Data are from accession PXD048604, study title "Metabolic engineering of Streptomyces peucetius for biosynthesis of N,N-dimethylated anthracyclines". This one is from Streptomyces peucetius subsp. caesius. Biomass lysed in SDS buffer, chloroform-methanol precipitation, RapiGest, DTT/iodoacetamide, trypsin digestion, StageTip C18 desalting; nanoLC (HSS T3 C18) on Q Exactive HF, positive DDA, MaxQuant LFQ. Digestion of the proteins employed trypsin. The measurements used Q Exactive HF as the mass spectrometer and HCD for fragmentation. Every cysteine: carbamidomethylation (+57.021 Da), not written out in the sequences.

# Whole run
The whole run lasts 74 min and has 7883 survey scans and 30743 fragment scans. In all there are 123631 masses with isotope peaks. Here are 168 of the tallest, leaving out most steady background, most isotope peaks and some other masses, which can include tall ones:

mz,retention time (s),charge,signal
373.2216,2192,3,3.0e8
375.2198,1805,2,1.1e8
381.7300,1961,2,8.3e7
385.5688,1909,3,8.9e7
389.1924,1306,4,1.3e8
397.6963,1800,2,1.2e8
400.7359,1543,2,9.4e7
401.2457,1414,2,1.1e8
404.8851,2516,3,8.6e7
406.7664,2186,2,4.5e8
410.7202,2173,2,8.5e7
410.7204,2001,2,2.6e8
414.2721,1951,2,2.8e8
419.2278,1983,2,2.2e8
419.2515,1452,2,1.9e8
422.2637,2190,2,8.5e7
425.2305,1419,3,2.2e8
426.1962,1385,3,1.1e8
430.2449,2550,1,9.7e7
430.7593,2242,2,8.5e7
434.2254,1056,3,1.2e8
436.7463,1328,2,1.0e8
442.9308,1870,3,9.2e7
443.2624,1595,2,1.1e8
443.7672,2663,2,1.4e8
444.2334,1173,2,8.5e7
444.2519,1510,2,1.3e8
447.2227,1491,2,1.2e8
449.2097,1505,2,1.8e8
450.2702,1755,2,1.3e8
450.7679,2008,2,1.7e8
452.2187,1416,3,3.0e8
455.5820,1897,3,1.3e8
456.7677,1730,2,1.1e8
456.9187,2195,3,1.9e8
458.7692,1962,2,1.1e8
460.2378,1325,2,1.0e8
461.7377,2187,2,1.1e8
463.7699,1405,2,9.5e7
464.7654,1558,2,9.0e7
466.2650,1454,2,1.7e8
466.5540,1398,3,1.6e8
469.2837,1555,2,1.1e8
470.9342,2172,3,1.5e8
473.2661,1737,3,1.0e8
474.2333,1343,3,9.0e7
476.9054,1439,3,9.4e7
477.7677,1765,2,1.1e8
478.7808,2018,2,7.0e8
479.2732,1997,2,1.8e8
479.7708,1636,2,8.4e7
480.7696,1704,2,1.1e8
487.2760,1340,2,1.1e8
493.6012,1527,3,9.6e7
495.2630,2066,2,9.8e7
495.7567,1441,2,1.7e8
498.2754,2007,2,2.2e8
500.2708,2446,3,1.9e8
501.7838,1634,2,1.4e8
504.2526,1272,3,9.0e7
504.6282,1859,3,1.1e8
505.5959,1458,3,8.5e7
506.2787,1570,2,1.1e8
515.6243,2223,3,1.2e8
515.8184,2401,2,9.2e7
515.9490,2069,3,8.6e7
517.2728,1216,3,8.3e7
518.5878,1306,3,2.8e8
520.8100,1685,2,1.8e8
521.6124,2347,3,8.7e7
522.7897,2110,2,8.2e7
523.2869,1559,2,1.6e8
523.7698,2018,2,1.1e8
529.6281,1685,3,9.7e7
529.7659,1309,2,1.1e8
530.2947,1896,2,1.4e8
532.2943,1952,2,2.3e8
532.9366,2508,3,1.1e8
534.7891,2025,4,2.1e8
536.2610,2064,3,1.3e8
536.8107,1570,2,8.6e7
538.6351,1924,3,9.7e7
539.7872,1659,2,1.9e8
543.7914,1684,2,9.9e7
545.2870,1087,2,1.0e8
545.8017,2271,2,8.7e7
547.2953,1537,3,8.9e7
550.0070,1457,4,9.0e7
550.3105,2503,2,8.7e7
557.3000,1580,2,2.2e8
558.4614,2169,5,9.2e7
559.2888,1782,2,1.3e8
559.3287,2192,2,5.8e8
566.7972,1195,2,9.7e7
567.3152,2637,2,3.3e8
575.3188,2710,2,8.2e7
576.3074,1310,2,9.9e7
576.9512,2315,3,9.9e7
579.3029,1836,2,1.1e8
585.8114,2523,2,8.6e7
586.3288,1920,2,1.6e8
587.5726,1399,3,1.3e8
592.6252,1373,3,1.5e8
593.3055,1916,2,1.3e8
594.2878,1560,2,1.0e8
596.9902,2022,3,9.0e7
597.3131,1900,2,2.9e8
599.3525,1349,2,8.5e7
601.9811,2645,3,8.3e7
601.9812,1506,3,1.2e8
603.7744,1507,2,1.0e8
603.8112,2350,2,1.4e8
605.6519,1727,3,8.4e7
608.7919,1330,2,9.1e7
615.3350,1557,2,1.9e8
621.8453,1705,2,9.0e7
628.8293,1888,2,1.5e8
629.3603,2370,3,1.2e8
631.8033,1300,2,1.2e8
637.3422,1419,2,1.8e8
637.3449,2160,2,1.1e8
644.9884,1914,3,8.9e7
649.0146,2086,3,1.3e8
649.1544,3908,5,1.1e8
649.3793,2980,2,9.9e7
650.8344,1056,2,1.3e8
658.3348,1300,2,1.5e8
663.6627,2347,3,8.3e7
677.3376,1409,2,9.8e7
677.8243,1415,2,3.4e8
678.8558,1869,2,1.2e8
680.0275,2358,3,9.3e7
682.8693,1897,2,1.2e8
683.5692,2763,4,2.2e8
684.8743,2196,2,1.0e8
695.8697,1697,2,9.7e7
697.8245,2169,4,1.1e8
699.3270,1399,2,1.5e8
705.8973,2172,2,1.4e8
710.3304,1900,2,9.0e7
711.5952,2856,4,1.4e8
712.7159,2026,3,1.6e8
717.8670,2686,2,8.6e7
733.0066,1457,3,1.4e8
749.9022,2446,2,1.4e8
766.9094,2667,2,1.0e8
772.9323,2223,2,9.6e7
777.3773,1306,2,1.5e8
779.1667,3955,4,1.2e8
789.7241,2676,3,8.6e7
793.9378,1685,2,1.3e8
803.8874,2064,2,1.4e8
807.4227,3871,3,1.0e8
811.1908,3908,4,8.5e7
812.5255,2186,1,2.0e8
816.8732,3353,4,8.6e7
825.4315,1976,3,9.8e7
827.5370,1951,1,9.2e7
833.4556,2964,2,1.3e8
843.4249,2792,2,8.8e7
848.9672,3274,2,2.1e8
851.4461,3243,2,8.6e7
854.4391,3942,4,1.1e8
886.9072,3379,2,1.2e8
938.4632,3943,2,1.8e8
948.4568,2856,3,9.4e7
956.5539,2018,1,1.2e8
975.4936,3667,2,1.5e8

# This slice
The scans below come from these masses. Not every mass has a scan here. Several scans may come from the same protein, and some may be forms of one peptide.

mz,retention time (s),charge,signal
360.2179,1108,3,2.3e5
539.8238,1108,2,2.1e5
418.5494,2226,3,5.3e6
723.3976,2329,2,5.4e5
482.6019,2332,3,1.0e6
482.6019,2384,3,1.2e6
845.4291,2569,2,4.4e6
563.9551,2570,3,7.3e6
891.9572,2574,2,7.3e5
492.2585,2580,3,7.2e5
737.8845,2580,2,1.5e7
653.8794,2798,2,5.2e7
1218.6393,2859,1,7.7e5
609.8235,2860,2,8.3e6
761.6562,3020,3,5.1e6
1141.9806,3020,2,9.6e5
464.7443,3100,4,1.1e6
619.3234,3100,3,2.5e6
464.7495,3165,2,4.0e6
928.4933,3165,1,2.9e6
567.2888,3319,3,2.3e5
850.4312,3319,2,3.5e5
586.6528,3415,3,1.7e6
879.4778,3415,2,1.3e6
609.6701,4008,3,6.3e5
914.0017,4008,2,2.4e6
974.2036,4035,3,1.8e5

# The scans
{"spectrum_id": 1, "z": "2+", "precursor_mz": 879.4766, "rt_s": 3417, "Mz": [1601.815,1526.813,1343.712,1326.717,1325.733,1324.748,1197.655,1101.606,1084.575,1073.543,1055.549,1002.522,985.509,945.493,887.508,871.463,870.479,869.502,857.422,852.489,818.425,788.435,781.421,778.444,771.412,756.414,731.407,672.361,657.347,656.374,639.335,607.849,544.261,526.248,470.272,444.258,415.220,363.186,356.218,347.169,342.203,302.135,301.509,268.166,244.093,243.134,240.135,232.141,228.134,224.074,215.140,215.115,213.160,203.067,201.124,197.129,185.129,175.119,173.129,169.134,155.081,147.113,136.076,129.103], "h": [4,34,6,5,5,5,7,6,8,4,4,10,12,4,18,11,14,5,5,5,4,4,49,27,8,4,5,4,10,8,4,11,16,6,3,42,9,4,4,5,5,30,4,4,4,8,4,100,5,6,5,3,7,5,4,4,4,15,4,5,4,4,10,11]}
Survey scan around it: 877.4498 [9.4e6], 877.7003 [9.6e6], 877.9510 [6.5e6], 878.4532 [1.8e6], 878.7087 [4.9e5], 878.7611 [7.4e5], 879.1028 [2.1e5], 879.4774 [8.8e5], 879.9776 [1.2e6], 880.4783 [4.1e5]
Ranked matches:
- SDVLELVDVSVVRDGR - 0.99
Protein: ABC transporter ATP-binding protein (OGH68_07805, A0ABY6I341)
Peak labels: 175.119 (y1+); 203.067 (b2+); 213.160 (int VL); 215.115 (y2-NH3+); 215.140 (int LE-CO); 232.141 (y2+); 243.134 (int LE); 302.135 (b3+); 342.203 (int VLE); 347.169 (y3+); 356.218 (int LEL); 415.220 (b4+); 444.258 (y8++); 470.272 (int VVRD); 526.248 (b5-H2O+); 544.261 (b5+); 607.849 (y11++); 639.335 (b6-H2O+); 657.347 (b6+); 672.361 (y12++); 756.414 (b7+); 771.412 (y7-NH3+); 778.444 (y14++); 788.435 (y7+); 869.502 (y8-H2O+); 870.479 (precursor-H2O++); 887.508 (y8+); 985.509 (y9-NH3+); 1084.575 (y10-NH3+); 1101.606 (y10+); 1197.655 (y11-NH3+); 1325.733 (y12-H2O+); 1326.717 (y12-NH3+); 1526.813 (b14+)

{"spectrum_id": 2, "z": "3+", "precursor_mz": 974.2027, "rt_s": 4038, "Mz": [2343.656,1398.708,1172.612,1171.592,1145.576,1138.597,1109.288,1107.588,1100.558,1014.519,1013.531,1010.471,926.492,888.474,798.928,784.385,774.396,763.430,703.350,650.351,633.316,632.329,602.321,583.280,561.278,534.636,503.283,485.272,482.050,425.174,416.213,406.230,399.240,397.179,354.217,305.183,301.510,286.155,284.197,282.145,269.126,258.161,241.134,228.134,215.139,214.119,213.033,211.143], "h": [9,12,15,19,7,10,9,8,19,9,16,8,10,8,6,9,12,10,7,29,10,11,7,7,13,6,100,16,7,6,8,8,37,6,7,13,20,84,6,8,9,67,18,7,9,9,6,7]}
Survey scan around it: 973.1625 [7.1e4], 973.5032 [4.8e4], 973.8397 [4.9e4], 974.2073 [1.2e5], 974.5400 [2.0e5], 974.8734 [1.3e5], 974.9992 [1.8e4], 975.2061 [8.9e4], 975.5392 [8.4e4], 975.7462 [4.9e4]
Ranked matches:
- WVILGPN[Deamidated]GAGKTTLLNLASSYLFPTTGK - 0.85
- other - 0.15
Protein: ABC transporter ATP-binding protein (OGH68_07805, A0ABY6I341)
Peak labels: 215.139 (int TL); 228.134 (int LN); 258.161 (a2+); 284.197 (int ILG); 286.155 (b2+); 305.183 (y3+); 399.240 (b3+); 406.230 (y4+); 485.272 (y5-H2O+); 503.283 (y5+); 633.316 (y6-NH3+); 650.351 (y6+); 763.430 (y7+); 926.492 (y8+); 1013.531 (y9+); 1100.558 (y10+); 1171.592 (y11+); 1398.708 (y13+)

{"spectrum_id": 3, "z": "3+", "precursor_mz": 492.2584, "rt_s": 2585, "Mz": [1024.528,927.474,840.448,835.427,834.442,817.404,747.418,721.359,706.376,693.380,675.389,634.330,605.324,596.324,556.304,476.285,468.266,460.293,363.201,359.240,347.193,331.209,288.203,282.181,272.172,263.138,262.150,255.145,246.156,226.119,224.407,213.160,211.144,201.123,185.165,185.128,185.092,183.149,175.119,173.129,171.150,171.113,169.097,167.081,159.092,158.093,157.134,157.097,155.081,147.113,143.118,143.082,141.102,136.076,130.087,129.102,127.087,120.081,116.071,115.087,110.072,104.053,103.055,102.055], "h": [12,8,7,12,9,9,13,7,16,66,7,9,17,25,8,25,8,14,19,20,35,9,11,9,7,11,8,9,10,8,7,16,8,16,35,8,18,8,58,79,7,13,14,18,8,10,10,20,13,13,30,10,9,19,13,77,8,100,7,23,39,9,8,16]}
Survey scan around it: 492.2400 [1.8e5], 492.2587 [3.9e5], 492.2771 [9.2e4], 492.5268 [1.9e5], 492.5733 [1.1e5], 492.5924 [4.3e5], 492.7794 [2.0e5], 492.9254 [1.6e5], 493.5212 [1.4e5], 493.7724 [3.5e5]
Ranked matches:
- VLAAGPMETELTSR - 0.99
Protein: ABC transporter ATP-binding protein (OGH68_07805, A0ABY6I341)
Peak labels: 102.055 (immonium E); 104.053 (immonium M); 158.093 (y1-NH3+); 175.119 (y1+); 185.165 (a2+); 213.160 (b2+); 262.150 (y2+); 363.201 (y3+); 476.285 (y4+); 605.324 (y5+); 706.376 (y6+); 817.404 (y7-H2O+); 835.427 (y7+)

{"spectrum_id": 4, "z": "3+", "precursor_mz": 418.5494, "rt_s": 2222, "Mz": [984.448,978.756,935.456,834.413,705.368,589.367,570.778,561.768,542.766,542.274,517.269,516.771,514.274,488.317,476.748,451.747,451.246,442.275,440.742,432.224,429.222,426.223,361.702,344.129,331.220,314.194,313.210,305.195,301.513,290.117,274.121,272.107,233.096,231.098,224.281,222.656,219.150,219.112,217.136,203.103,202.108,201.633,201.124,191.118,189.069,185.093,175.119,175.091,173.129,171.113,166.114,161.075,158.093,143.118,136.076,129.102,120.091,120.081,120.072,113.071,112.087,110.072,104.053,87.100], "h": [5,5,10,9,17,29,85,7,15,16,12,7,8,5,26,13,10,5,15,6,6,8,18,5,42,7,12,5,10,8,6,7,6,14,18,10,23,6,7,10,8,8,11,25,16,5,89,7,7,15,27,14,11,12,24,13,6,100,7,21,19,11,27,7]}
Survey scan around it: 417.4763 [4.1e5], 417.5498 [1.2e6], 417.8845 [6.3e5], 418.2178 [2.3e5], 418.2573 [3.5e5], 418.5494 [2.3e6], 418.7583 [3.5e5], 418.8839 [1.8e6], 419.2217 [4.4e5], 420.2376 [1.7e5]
Ranked matches:
- LGMTEYLDRR - 0.99
Protein: ABC transporter ATP-binding protein (OGH68_07805, A0ABY6I341)
Peak labels: 104.053 (immonium M); 112.087 (immonium R-NH3); 136.076 (immonium Y); 143.118 (a2+); 158.093 (y1-NH3+); 161.075 (int GM-CO); 166.114 (y2++); 171.113 (b2+); 175.119 (y1+); 189.069 (int GM); 203.103 (int TE-CO); 231.098 (int TE); 233.096 (int MT); 272.107 (int GMT-H2O); 290.117 (int GMT); 313.210 (y2-H2O+); 314.194 (y2-NH3+); 331.220 (y2+); 361.702 (y5++); 426.223 (y6++); 429.222 (y3-NH3+); 476.748 (y7++); 561.768 (y9-H2O++); 570.778 (y9++); 705.368 (y5-NH3+); 834.413 (y6-NH3+); 935.456 (y7-NH3+)

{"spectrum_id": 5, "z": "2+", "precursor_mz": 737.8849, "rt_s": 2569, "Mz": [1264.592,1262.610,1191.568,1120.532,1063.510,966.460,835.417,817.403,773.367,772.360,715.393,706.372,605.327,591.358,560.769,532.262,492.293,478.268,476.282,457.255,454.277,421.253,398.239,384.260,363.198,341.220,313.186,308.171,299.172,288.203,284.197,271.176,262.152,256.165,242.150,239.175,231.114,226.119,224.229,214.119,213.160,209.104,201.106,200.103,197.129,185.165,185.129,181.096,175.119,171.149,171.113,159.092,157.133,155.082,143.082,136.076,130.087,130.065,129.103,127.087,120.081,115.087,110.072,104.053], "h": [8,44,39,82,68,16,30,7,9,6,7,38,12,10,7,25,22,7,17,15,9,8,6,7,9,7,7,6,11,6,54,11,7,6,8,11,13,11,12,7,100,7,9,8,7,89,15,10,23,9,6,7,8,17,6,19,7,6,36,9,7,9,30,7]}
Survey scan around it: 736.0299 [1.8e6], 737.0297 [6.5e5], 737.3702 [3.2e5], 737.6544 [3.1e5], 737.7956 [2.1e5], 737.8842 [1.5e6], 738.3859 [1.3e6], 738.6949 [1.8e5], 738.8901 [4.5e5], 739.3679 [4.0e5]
Same neutral mass as scan 3, in a different charge state and at about the same time. The peaks in common include that scan's b2+, y1+, y2+, y3+, y4+, y5+, y6+ and y7+.
Ranked matches:
- VLAAGPMETELTSR - 0.99
Protein: ABC transporter ATP-binding protein (OGH68_07805, A0ABY6I341)
Peak labels: 104.053 (immonium M); 115.087 (int AA-CO); 127.087 (int GP-CO); 143.082 (int AA); 155.082 (int GP); 157.133 (int LA-CO); 175.119 (y1+); 185.129 (int LA); 185.165 (a2+); 200.103 (int AAG); 213.160 (b2+); 226.119 (int AGP); 256.165 (int LAA); 262.152 (y2+); 284.197 (b3+); 313.186 (int LAAG); 363.198 (y3+); 476.282 (y4+); 532.262 (y9++); 560.769 (y10++); 605.327 (y5+); 706.372 (y6+); 817.403 (y7-H2O+); 835.417 (y7+); 966.460 (y8+); 1063.510 (y9+); 1120.532 (y10+); 1191.568 (y11+); 1262.610 (y12+)

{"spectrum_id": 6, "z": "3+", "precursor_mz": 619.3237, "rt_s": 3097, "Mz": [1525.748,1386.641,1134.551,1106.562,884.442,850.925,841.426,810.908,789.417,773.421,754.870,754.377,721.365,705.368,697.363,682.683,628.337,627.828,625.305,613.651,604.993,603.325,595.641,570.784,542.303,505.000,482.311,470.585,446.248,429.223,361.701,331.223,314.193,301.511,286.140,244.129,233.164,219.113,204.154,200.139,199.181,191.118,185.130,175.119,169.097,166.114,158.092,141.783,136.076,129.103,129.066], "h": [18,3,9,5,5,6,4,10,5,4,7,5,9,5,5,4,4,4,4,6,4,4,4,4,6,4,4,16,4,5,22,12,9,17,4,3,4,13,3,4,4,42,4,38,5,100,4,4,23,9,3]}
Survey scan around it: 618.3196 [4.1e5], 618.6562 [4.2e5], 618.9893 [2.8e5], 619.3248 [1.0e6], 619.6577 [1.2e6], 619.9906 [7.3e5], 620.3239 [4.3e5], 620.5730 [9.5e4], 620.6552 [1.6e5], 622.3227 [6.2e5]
Compared with scan 4, the neutral mass is about 602.32 Da heavier. Shared peaks include scan 4's y1+, y2+, y2++, y5++ and y9++. Moved by the same mass: that scan's b2+ to 773.421 (b7+ here).
Ranked matches:
- AFLDRLGMTEYLDRR - 0.99
Protein: ABC transporter ATP-binding protein (OGH68_07805, A0ABY6I341)
Peak labels: 136.076 (immonium Y); 158.092 (y1-NH3+); 166.114 (y2++); 175.119 (y1+); 191.118 (a2+); 219.113 (b2+); 314.193 (y2-NH3+); 331.223 (y2+); 361.701 (y5++); 429.223 (y3-NH3+); 446.248 (y3+); 542.303 (y4-NH3+); 570.784 (y9++); 595.641 (y14+++); 603.325 (b5+); 613.651 (precursor-NH3+++); 705.368 (y11++); 754.377 (b13-H2O++); 754.870 (b13-NH3++); 773.421 (b7+); 810.908 (y13-NH3++); 841.426 (b14++); 884.442 (y14-NH3++); 1106.562 (a10+); 1134.551 (b10+); 1525.748 (b13+)

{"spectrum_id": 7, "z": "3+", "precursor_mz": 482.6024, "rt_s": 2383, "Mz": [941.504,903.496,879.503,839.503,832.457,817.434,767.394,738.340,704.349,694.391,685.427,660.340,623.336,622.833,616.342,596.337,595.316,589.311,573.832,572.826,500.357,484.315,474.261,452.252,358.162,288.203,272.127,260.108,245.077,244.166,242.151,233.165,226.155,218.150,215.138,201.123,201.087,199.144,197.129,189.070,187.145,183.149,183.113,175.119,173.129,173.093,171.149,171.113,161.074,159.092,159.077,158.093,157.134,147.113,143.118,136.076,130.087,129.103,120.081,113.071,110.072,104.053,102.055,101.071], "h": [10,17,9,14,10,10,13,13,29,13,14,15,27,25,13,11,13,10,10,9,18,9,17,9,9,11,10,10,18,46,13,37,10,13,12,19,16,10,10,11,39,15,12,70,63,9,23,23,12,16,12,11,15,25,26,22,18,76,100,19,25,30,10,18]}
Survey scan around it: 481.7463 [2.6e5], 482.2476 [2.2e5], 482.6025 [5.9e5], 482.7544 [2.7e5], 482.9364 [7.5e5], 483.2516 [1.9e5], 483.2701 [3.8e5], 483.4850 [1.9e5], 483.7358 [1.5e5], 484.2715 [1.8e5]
Ranked matches:
- IGMAGIAM[Oxidation]AEKLPK - 0.99
Protein: ABC transporter ATP-binding protein (OGH68_07805, A0ABY6I341)
Peak labels: 102.055 (immonium E); 104.053 (immonium M); 129.103 (y1-H2O+); 130.087 (y1-NH3+); 143.118 (a2+); 147.113 (y1+); 171.113 (b2+); 226.155 (y2-H2O+); 244.166 (y2+); 452.252 (y8++); 572.826 (y11++); 685.427 (y6+); 832.457 (y7+); 839.503 (y8-CH4SO+); 903.496 (y8+)

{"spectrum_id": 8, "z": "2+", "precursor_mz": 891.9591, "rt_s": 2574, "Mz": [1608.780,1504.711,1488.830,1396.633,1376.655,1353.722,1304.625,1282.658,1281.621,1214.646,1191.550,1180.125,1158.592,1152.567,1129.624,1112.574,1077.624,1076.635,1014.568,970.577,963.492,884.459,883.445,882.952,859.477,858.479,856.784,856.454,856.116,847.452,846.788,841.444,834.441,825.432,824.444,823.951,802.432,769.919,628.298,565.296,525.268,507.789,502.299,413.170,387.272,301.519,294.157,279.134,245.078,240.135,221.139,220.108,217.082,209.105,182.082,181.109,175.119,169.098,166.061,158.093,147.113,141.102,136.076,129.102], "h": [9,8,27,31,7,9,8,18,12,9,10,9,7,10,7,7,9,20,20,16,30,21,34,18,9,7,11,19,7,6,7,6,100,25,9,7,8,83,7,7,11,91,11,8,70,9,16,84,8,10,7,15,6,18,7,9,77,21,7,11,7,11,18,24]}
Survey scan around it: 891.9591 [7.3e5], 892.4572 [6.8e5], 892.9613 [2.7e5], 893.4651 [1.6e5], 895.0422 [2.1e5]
Ranked matches:
- DEPAAGLDLGGREDLVR - 0.99
Protein: ABC transporter ATP-binding protein (OGH68_07805, A0ABY6I341)
Peak labels: 141.102 (int PA-CO); 158.093 (y1-NH3+); 169.098 (int PA); 175.119 (y1+); 217.082 (a2+); 240.135 (int PAA); 245.078 (b2+); 387.272 (y3+); 413.170 (b4+); 502.299 (y4+); 507.789 (y9++); 525.268 (int PAAGLD); 565.296 (y10++); 769.919 (y15++); 825.432 (y16-H2O++); 834.441 (y16++); 882.952 (precursor-H2O++); 883.445 (precursor-NH3++); 884.459 (y8-NH3+); 1014.568 (y9+); 1112.574 (y10-NH3+); 1152.567 (b12+); 1281.621 (b13+); 1353.722 (y13-NH3+); 1396.633 (b14+); 1608.780 (b16+)

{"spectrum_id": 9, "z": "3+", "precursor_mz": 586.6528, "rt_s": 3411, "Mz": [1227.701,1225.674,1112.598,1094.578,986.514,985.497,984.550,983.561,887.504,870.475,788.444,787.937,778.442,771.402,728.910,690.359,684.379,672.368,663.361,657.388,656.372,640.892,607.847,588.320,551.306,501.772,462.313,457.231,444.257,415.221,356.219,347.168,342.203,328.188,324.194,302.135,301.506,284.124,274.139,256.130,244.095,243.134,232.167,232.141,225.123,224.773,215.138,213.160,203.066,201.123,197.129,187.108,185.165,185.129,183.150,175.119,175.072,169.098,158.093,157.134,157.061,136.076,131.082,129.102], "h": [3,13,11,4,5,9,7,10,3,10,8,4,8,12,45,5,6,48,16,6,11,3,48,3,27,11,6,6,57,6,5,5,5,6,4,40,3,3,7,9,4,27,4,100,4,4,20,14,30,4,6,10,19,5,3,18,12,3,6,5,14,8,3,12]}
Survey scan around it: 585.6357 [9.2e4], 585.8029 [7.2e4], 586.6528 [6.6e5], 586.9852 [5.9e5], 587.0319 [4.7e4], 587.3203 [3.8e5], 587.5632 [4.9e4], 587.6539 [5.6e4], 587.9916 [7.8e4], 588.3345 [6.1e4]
Same neutral mass as scan 1, at another charge and at about the same time. The peaks in common include that scan's y2+, y3+, y7+, y8+, y8++, y11++, y12++ and y14++.
Ranked matches:
- SDVLELVDVSVVRDGR - 0.99
Protein: ABC transporter ATP-binding protein (OGH68_07805, A0ABY6I341)
Peak labels: 158.093 (y1-NH3+); 169.098 (int VS-H2O); 175.072 (a2+); 175.119 (y1+); 185.165 (int VL-CO); 187.108 (int VS); 203.066 (b2+); 213.160 (int VL); 232.141 (y2+); 243.134 (y4-H2O++); 274.139 (a3+); 284.124 (b3-H2O+); 302.135 (b3+); 328.188 (int DVL); 342.203 (y6-H2O++); 347.168 (y3+); 356.219 (int LEL); 415.221 (b4+); 444.257 (y8++); 457.231 (int DVLE); 501.772 (y9++); 551.306 (y10++); 607.847 (y11++); 663.361 (y12-H2O++); 672.368 (y12++); 684.379 (y6-NH3+); 728.910 (y13++); 778.442 (y14++); 788.444 (y7+); 870.475 (y8-NH3+); 887.504 (y8+); 985.497 (y9-NH3+)

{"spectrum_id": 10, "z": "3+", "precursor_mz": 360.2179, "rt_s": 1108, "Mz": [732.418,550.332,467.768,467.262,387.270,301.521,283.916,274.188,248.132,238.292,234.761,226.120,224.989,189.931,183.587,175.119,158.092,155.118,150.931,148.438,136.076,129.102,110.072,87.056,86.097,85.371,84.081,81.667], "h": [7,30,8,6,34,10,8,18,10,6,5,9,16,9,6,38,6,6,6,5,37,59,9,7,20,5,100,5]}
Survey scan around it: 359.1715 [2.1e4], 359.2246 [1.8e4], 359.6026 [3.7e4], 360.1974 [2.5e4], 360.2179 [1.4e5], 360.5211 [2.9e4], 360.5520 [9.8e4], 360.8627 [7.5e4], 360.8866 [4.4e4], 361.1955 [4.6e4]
Ranked matches:
- KASNKYIVR - 0.99
Peak labels: 84.081 (immonium K-NH3); 86.097 (immonium L/I); 87.056 (immonium N); 136.076 (immonium Y); 158.092 (y1-NH3+); 175.119 (y1+); 274.188 (y2+); 387.270 (y3+); 467.262 (y8-NH3++); 550.332 (y4+)

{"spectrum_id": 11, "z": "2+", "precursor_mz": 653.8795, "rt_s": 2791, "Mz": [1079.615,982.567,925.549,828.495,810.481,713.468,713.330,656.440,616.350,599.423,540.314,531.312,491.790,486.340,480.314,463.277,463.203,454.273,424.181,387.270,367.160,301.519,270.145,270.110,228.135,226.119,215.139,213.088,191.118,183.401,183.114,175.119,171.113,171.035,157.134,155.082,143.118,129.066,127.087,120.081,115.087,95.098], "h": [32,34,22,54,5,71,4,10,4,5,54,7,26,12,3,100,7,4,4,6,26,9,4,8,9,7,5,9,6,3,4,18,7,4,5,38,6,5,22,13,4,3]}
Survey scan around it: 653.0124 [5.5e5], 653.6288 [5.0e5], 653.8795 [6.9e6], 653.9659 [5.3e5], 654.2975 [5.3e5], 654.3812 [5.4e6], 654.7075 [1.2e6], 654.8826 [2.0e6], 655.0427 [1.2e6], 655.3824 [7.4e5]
Ranked matches: no reliable match

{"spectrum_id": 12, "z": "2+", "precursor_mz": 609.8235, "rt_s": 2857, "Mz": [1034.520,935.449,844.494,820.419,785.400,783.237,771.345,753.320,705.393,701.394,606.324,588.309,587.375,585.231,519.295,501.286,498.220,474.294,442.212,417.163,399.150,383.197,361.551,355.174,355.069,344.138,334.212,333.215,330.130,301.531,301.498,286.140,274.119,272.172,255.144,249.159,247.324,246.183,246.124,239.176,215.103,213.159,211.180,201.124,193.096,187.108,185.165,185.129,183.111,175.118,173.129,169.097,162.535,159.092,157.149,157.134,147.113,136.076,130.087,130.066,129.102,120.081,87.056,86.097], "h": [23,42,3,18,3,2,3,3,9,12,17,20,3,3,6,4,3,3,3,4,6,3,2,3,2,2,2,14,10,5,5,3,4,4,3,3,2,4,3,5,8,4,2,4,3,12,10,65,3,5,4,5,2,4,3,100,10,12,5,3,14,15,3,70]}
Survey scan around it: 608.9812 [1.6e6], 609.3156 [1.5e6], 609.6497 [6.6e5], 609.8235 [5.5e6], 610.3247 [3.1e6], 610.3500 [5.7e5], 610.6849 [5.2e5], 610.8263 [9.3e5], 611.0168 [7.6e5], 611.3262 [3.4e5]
Ranked matches:
- ALVDDVSWSVK - 0.99
Protein: ABC transporter ATP-binding protein (OGH68_07805, A0ABY6I341)
Peak labels: 86.097 (immonium L/I); 129.102 (y1-H2O+); 130.087 (y1-NH3+); 147.113 (y1+); 157.134 (a2+); 159.092 (immonium W); 169.097 (int VS-H2O); 185.129 (b2+); 185.165 (int LV-CO); 187.108 (int VS); 213.159 (int LV); 215.103 (int VD); 246.124 (int SW-CO); 246.183 (y2+); 274.119 (int SW); 330.130 (int VDD); 333.215 (y3+); 417.163 (int DDVS); 501.286 (y4-H2O+); 519.295 (y4+); 588.309 (y5-H2O+); 606.324 (y5+); 705.393 (y6+); 820.419 (y7+); 935.449 (y8+); 1034.520 (y9+)

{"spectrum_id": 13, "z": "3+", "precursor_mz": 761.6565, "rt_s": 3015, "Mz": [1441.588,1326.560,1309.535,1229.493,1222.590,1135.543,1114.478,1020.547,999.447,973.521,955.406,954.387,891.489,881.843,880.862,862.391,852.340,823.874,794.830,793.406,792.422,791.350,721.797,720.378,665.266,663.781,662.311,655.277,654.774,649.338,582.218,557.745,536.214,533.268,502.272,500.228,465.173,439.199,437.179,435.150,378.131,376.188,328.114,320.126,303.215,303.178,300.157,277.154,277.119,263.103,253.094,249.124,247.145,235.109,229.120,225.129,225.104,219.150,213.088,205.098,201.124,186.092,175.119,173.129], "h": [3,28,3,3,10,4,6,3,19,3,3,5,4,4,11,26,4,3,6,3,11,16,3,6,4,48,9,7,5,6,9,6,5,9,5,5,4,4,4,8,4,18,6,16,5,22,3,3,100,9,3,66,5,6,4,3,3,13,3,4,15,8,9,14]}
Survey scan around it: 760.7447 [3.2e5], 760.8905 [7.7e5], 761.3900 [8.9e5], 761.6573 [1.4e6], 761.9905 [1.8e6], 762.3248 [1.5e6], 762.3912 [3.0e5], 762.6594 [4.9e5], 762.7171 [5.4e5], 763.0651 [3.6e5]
Ranked matches:
- FEVFGDFDPDDHAEETEQR - 0.99
Peak labels: 175.119 (y1+); 201.124 (int EV-CO); 205.098 (int FG); 213.088 (int DP); 219.150 (int VF-CO); 229.120 (int EV); 235.109 (int DF-CO); 247.145 (int VF); 249.124 (a2+); 253.094 (int DH); 263.103 (int DF); 277.119 (b2+); 303.178 (y2+); 320.126 (int FGD); 328.114 (int DPD); 376.188 (b3+); 378.131 (int DFD); 435.150 (int GDFD); 465.173 (int PDDH); 500.228 (y8++); 533.268 (y4+); 536.214 (int PDDHA); 557.745 (y9++); 654.774 (y11-H2O++); 655.277 (y11-NH3++); 662.311 (y5+); 663.781 (y11++); 791.350 (y6+); 794.830 (y13++); 852.340 (y14++); 862.391 (y7+); 880.862 (y15++); 954.387 (y16++); 999.447 (y8+); 1114.478 (y9+); 1229.493 (y10+); 1309.535 (y11-NH3+); 1326.560 (y11+); 1441.588 (y12+)

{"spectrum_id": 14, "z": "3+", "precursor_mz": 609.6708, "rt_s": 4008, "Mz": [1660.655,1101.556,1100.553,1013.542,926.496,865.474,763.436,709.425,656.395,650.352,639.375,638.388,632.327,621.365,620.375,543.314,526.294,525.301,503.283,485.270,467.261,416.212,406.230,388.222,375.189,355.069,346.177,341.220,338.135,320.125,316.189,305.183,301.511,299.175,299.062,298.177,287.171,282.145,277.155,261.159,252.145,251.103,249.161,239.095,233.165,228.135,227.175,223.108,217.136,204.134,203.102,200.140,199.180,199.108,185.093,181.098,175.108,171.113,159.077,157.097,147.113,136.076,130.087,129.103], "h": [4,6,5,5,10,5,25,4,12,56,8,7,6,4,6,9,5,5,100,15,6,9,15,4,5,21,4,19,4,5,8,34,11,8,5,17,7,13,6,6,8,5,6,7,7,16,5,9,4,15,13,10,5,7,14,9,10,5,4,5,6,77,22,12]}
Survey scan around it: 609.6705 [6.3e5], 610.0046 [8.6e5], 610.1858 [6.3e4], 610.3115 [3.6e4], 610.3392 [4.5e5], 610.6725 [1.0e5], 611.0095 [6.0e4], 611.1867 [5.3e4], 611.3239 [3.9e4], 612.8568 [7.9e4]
Compared with scan 2, the neutral mass is about 1093.60 Da lighter. Recurring here: scan 2's y3+, y4+, y5+, y6+, y7+, y8+, y9+ and y10+.
Ranked matches:
- TTLLNLASSYLFPTTGK - 0.99
Protein: ABC transporter ATP-binding protein (OGH68_07805, A0ABY6I341)
Peak labels: 129.103 (y1-H2O+); 130.087 (y1-NH3+); 136.076 (immonium Y); 147.113 (y1+); 159.077 (int AS); 171.113 (int PT-CO); 175.108 (a2+); 181.098 (int PT-H2O); 185.093 (b2-H2O+); 199.108 (int PT); 199.180 (int LL-CO); 200.140 (int LN-CO); 203.102 (b2+); 204.134 (y2+); 223.108 (int SY-CO); 227.175 (int LL); 228.135 (int LN); 233.165 (int LF-CO); 249.161 (int YL-CO); 251.103 (int SY); 252.145 (y5++); 261.159 (int LF); 277.155 (int YL); 287.171 (y3-H2O+); 298.177 (b3-H2O+); 305.183 (y3+); 316.189 (b3+); 320.125 (int SSY-H2O); 338.135 (int SSY); 341.220 (int LLN); 346.177 (int FPT); 388.222 (y4-H2O+); 406.230 (y4+); 485.270 (y5-H2O+); 503.283 (y5+); 525.301 (b5-H2O+); 543.314 (b5+); 638.388 (b6-H2O+); 639.375 (b6-NH3+); 650.352 (y6+); 656.395 (b6+); 709.425 (b7-H2O+); 763.436 (y7+); 926.496 (y8+); 1013.542 (y9+); 1100.553 (y10+); 1101.556 (y10+ isotope)

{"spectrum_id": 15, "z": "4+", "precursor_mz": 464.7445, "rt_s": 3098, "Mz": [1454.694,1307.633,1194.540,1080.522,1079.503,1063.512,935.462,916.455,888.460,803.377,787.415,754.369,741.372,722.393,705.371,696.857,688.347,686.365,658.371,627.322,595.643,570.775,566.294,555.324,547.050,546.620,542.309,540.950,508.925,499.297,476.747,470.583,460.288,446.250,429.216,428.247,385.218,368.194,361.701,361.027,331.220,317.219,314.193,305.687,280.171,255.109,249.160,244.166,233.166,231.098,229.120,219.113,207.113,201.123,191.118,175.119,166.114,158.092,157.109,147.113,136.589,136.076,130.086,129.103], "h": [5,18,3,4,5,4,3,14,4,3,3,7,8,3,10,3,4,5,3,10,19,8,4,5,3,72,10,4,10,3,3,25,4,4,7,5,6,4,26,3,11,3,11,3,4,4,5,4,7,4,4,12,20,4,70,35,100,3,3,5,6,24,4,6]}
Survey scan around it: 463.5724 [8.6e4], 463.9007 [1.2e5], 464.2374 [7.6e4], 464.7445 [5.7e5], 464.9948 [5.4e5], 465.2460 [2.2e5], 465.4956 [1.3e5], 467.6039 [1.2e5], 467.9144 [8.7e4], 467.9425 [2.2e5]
The same neutral mass as scan 6, at another charge and at about the same time. The peaks in common include that scan's y1+, y2+, y2++, y3+, y5++, y9++, y11++ and y14+++.
Ranked matches:
- AFLDRLGMTEYLDRR - 0.99
Protein: ABC transporter ATP-binding protein (OGH68_07805, A0ABY6I341)
Peak labels: 136.076 (immonium Y); 157.109 (y1-H2O+); 158.092 (y1-NH3+); 166.114 (y2++); 175.119 (y1+); 191.118 (a2+); 201.123 (int LD-CO); 219.113 (b2+); 229.120 (int LD); 231.098 (int TE); 280.171 (y4++); 314.193 (y2-NH3+); 331.220 (y2+); 361.701 (y5++); 385.218 (int LDR); 429.216 (b4-H2O+); 446.250 (y3+); 470.583 (y11+++); 476.747 (y7++); 508.925 (y12+++); 542.309 (y4-NH3+); 546.620 (y13+++); 570.775 (y9++); 595.643 (y14+++); 627.322 (y10++); 696.857 (b12-H2O++); 705.371 (y11++); 722.393 (y5+); 754.369 (b13-H2O++); 935.462 (y7-NH3+)

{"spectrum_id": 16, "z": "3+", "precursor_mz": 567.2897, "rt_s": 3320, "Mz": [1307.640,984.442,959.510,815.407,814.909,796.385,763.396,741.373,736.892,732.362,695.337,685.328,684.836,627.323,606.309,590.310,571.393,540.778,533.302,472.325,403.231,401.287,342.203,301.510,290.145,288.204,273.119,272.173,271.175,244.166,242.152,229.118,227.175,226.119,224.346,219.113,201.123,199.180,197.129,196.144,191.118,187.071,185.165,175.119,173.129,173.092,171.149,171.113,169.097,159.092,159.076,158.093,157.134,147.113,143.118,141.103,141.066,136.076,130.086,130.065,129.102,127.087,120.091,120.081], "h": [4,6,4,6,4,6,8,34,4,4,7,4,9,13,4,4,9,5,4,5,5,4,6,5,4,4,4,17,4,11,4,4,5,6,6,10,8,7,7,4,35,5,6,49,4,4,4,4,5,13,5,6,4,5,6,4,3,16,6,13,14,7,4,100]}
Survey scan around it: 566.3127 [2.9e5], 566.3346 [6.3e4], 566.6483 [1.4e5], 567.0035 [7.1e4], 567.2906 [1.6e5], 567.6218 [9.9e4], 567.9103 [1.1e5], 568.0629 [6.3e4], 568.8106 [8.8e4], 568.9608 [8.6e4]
Relative to scan 15, the neutral mass is about 156.10 Da lighter. The peaks in common include scan 15's b2+ and y1+. Shifted by that mass, divided by the ion's charge: scan 15's y3+ to 290.145 (y2+ here), y11++ to 627.323 (y10++ here).
Ranked matches:
- AFLDRLGMTEYLDR - 0.99
Protein: ABC transporter ATP-binding protein (OGH68_07805, A0ABY6I341)
Peak labels: 120.081 (immonium F); 136.076 (immonium Y); 143.118 (int LG-CO); 158.093 (y1-NH3+); 171.113 (int LG); 175.119 (y1+); 191.118 (a2+); 201.123 (int LD-CO); 219.113 (b2+); 229.118 (int LD); 273.119 (y2-NH3+); 290.145 (y2+); 403.231 (y3+); 627.323 (y10++); 684.836 (y11++); 695.337 (y5+); 741.373 (y12++); 796.385 (y6+); 814.909 (y13++); 815.407 (y13++ isotope); 984.442 (y8+)

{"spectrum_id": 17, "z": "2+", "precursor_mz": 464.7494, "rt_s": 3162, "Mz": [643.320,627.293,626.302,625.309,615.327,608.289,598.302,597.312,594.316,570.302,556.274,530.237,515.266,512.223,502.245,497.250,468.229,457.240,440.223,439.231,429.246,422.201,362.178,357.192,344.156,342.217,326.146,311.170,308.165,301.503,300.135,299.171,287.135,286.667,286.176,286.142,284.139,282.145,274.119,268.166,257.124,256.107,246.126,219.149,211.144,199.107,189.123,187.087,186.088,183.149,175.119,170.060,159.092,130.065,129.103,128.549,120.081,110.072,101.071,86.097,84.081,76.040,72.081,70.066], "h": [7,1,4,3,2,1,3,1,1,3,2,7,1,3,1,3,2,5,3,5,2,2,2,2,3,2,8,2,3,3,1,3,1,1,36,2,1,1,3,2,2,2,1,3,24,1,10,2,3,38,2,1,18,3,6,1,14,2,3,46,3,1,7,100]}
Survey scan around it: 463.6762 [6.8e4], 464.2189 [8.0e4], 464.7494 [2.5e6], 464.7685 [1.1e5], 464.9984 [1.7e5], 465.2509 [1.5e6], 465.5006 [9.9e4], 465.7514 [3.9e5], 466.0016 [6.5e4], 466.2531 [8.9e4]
Ranked matches:
- WSAQGLPLG - 0.99
Protein: ABC transporter ATP-binding protein (OGH68_07805, A0ABY6I341)
Peak labels: 70.066 (immonium P); 76.040 (y1+); 86.097 (immonium L/I); 101.071 (immonium Q); 159.092 (immonium W); 183.149 (int LP-CO); 186.088 (int QG); 189.123 (y2+); 211.144 (int LP); 246.126 (a2+); 256.107 (b2-H2O+); 257.124 (int AQG); 268.166 (y3-H2O+); 274.119 (b2+); 286.176 (y3+); 287.135 (int SAQ); 299.171 (int QGL); 344.156 (int SAQG); 512.223 (b5-H2O+); 530.237 (b5+); 615.327 (a6+); 625.309 (b6-H2O+); 643.320 (b6+)

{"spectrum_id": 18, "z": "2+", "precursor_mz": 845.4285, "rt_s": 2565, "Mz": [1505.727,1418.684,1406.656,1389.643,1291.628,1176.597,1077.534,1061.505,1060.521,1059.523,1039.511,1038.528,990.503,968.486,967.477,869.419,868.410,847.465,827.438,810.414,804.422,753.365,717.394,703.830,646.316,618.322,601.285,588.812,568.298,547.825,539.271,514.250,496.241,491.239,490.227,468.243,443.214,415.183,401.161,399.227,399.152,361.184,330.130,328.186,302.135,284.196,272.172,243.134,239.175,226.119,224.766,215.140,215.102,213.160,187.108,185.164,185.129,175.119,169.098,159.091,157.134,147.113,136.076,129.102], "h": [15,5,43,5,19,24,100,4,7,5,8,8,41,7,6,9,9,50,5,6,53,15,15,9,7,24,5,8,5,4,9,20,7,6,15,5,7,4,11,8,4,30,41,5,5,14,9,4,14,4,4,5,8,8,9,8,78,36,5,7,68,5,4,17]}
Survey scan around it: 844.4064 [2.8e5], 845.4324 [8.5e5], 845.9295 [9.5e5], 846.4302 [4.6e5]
Against scan 12, this peptide measures about 471.21 Da heavier. Recurring here: that scan's b2+. Shifted by that mass: scan 12's y1+ to 618.322 (y5+ here), y2+ to 717.394 (y6+ here), y3+ to 804.422 (y7+ here), y4+ to 990.503 (y8+ here), y5+ to 1077.534 (y9+ here).
Ranked matches:
- ALVDDVSWSVKEGER - 0.99
Protein: ABC transporter ATP-binding protein (OGH68_07805, A0ABY6I341)
Peak labels: 157.134 (a2+); 159.091 (immonium W); 169.098 (int VS-H2O); 175.119 (y1+); 185.129 (b2+); 185.164 (int LV-CO); 187.108 (int VS); 213.160 (int LV); 215.102 (int VD); 284.196 (b3+); 302.135 (int DVS); 328.186 (int LVD); 330.130 (int VDD); 361.184 (y3+); 399.227 (b4+); 443.214 (int LVDD); 490.227 (y4+); 496.241 (b5-H2O+); 514.250 (b5+); 539.271 (y9++); 588.812 (y10++); 618.322 (y5+); 646.316 (y11++); 703.830 (y12++); 717.394 (y6+); 753.365 (y13++); 804.422 (y7+); 990.503 (y8+); 1059.523 (y9-H2O+); 1077.534 (y9+); 1176.597 (y10+); 1291.628 (y11+); 1389.643 (y12-NH3+); 1406.656 (y12+); 1505.727 (y13+)

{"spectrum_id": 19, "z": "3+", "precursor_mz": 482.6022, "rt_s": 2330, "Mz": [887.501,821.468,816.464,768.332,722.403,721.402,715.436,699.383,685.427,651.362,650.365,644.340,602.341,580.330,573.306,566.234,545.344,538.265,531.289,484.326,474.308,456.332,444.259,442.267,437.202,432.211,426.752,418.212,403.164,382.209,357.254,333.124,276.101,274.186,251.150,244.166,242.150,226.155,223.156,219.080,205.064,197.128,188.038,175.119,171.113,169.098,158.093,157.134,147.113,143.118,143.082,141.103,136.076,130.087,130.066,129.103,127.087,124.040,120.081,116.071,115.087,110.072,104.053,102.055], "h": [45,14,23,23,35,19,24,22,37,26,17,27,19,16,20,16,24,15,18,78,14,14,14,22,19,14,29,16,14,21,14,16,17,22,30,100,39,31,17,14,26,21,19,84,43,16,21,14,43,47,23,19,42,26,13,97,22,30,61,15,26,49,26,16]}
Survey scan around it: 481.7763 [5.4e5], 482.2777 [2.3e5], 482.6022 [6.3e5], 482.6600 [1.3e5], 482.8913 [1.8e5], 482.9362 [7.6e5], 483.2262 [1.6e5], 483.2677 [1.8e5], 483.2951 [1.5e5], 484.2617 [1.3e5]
The same precursor as scan 7. A modification may sit on another residue here, which would move the fragments between the two sites. The peaks in common include that scan's b2+, y1+, y2+ and y6+.
Ranked matches:
- IGM[Oxidation]AGIAMAEKLPK - 0.99
Protein: ABC transporter ATP-binding protein (OGH68_07805, A0ABY6I341)
Peak labels: 102.055 (immonium E); 104.053 (immonium M); 129.103 (y1-H2O+); 130.087 (y1-NH3+); 143.118 (a2+); 147.113 (y1+); 171.113 (b2+); 226.155 (y2-H2O+); 242.150 (int AGI); 244.166 (y2+); 276.101 (int GM[Oxidation]A); 333.124 (int GM[Oxidation]AG); 357.254 (y3+); 382.209 (b5-CH4SO+); 403.164 (int AMAE); 442.267 (int AEKL); 444.259 (y8++); 685.427 (y6+); 816.464 (y7+); 887.501 (y8+)

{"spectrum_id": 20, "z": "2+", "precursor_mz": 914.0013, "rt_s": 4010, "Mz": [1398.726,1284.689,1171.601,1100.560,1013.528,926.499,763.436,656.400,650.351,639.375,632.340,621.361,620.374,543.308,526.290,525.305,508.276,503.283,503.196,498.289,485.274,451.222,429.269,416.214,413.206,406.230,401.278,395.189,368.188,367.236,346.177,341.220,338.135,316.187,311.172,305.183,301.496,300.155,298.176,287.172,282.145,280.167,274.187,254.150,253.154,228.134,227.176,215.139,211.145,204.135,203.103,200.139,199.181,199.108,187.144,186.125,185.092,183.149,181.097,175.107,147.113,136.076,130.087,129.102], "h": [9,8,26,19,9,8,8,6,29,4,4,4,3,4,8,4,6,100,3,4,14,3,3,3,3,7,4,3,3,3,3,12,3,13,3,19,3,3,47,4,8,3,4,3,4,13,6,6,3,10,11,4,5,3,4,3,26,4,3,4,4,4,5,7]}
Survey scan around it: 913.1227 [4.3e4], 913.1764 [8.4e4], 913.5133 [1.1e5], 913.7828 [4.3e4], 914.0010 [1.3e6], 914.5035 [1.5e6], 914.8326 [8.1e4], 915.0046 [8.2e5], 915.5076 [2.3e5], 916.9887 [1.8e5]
The same neutral mass as scan 14, at another charge and at about the same time. Recurring here: that scan's y3+, y4+, y5+, y6+, y7+, y8+, y9+ and y10+.
Ranked matches:
- TTLLNLASSYLFPTTGK - 0.99
Protein: ABC transporter ATP-binding protein (OGH68_07805, A0ABY6I341)
Peak labels: 129.102 (y1-H2O+); 130.087 (y1-NH3+); 136.076 (immonium Y); 147.113 (y1+); 175.107 (a2+); 181.097 (int PT-H2O); 185.092 (b2-H2O+); 186.125 (y2-H2O+); 187.144 (int TL-CO); 199.108 (int PT); 199.181 (int LL-CO); 200.139 (int LN-CO); 203.103 (b2+); 204.135 (y2+); 215.139 (int TL); 227.176 (int LL); 228.134 (int LN); 282.145 (int PTT-H2O); 287.172 (y3-H2O+); 298.176 (b3-H2O+); 300.155 (int PTT); 305.183 (y3+); 316.187 (b3+); 338.135 (int SSY); 341.220 (int LLN); 346.177 (int FPT); 401.278 (a4+); 406.230 (y4+); 429.269 (b4+); 451.222 (int SSYL); 485.274 (y5-H2O+); 503.283 (y5+); 525.305 (b5-H2O+); 526.290 (b5-NH3+); 632.340 (y6-H2O+); 639.375 (b6-NH3+); 650.351 (y6+); 656.400 (b6+); 763.436 (y7+); 926.499 (y8+); 1013.528 (y9+); 1100.560 (y10+); 1171.601 (y11+); 1284.689 (y12+); 1398.726 (y13+)

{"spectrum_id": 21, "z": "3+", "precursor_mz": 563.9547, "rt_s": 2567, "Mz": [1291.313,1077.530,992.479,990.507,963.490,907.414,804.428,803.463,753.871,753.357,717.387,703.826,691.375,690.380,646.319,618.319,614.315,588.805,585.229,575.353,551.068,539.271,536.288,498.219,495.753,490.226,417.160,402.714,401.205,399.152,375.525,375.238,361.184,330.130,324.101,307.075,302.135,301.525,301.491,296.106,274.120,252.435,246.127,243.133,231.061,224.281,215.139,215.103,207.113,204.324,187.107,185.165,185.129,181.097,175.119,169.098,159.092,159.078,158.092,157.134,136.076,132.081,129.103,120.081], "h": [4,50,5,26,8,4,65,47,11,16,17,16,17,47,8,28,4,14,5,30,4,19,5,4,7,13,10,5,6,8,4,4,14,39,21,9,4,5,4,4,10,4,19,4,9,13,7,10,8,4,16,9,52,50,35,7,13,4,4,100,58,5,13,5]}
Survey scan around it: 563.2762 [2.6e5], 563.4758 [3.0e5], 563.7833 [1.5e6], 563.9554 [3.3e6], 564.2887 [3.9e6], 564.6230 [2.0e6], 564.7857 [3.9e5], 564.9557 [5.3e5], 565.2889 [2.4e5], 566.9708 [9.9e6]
Same neutral mass as scan 18, in a different charge state and at about the same time. Shared peaks include that scan's y7+, y8+, y9+, y9++, y10++, y11++, y12++ and y13++.
Ranked matches:
- ALVDDVSWSVKEGER - 0.99
Protein: ABC transporter ATP-binding protein (OGH68_07805, A0ABY6I341)
Peak labels: 157.134 (a2+); 158.092 (y1-NH3+); 159.092 (immonium W); 169.098 (int VS-H2O); 175.119 (y1+); 181.097 (y3++); 185.129 (b2+); 187.107 (int VS); 215.103 (int VD); 231.061 (int DD); 246.127 (int SW-CO); 274.120 (int SW); 302.135 (int DVS); 330.130 (int VDD); 361.184 (y3+); 402.714 (y7++); 417.160 (int DDVS); 490.226 (y4+); 495.753 (y8++); 539.271 (y9++); 588.805 (y10++); 618.319 (y5+); 646.319 (y11++); 703.826 (y12++); 717.387 (y6+); 753.357 (y13++); 804.428 (y7+); 990.507 (y8+); 1077.530 (y9+)

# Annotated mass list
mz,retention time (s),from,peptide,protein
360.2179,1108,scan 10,KASNKYIVR,-
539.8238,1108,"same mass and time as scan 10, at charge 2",KASNKYIVR,-
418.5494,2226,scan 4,LGMTEYLDRR,ABC transporter ATP-binding protein (A0ABY6I341)
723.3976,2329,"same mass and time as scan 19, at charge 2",IGM[Oxidation]AGIAMAEKLPK,ABC transporter ATP-binding protein (A0ABY6I341)
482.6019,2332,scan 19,IGM[Oxidation]AGIAMAEKLPK,ABC transporter ATP-binding protein (A0ABY6I341)
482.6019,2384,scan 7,IGMAGIAM[Oxidation]AEKLPK,ABC transporter ATP-binding protein (A0ABY6I341)
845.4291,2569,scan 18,ALVDDVSWSVKEGER,ABC transporter ATP-binding protein (A0ABY6I341)
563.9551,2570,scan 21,ALVDDVSWSVKEGER,ABC transporter ATP-binding protein (A0ABY6I341)
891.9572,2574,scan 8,DEPAAGLDLGGREDLVR,ABC transporter ATP-binding protein (A0ABY6I341)
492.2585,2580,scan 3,VLAAGPMETELTSR,ABC transporter ATP-binding protein (A0ABY6I341)
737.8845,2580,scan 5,VLAAGPMETELTSR,ABC transporter ATP-binding protein (A0ABY6I341)
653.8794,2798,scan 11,no label,-
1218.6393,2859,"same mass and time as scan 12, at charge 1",ALVDDVSWSVK,ABC transporter ATP-binding protein (A0ABY6I341)
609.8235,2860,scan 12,ALVDDVSWSVK,ABC transporter ATP-binding protein (A0ABY6I341)
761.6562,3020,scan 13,FEVFGDFDPDDHAEETEQR,-
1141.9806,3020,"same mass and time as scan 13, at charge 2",FEVFGDFDPDDHAEETEQR,-
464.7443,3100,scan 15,AFLDRLGMTEYLDRR,ABC transporter ATP-binding protein (A0ABY6I341)
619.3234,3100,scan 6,AFLDRLGMTEYLDRR,ABC transporter ATP-binding protein (A0ABY6I341)
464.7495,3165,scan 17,WSAQGLPLG,ABC transporter ATP-binding protein (A0ABY6I341)
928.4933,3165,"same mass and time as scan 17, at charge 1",WSAQGLPLG,ABC transporter ATP-binding protein (A0ABY6I341)
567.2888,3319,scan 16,AFLDRLGMTEYLDR,ABC transporter ATP-binding protein (A0ABY6I341)
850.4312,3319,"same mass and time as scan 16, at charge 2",AFLDRLGMTEYLDR,ABC transporter ATP-binding protein (A0ABY6I341)
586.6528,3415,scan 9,SDVLELVDVSVVRDGR,ABC transporter ATP-binding protein (A0ABY6I341)
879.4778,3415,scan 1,SDVLELVDVSVVRDGR,ABC transporter ATP-binding protein (A0ABY6I341)
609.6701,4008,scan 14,TTLLNLASSYLFPTTGK,ABC transporter ATP-binding protein (A0ABY6I341)
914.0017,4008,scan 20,TTLLNLASSYLFPTTGK,ABC transporter ATP-binding protein (A0ABY6I341)
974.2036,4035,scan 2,WVILGPN[Deamidated]GAGKTTLLNLASSYLFPTTGK,ABC transporter ATP-binding protein (A0ABY6I341)

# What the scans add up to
- Scans 1, 2, 3, 4, 5, 6, 7, 8, 9, 12, 14, 15, 16, 17, 18, 19, 20 and 21: 12 peptides of ABC transporter ATP-binding protein (OGH68_07805, A0ABY6I341). These scans cover residues 2-60, 80-93, 126-140, 168-184, 223-236 and 255-263 of its 263 residues.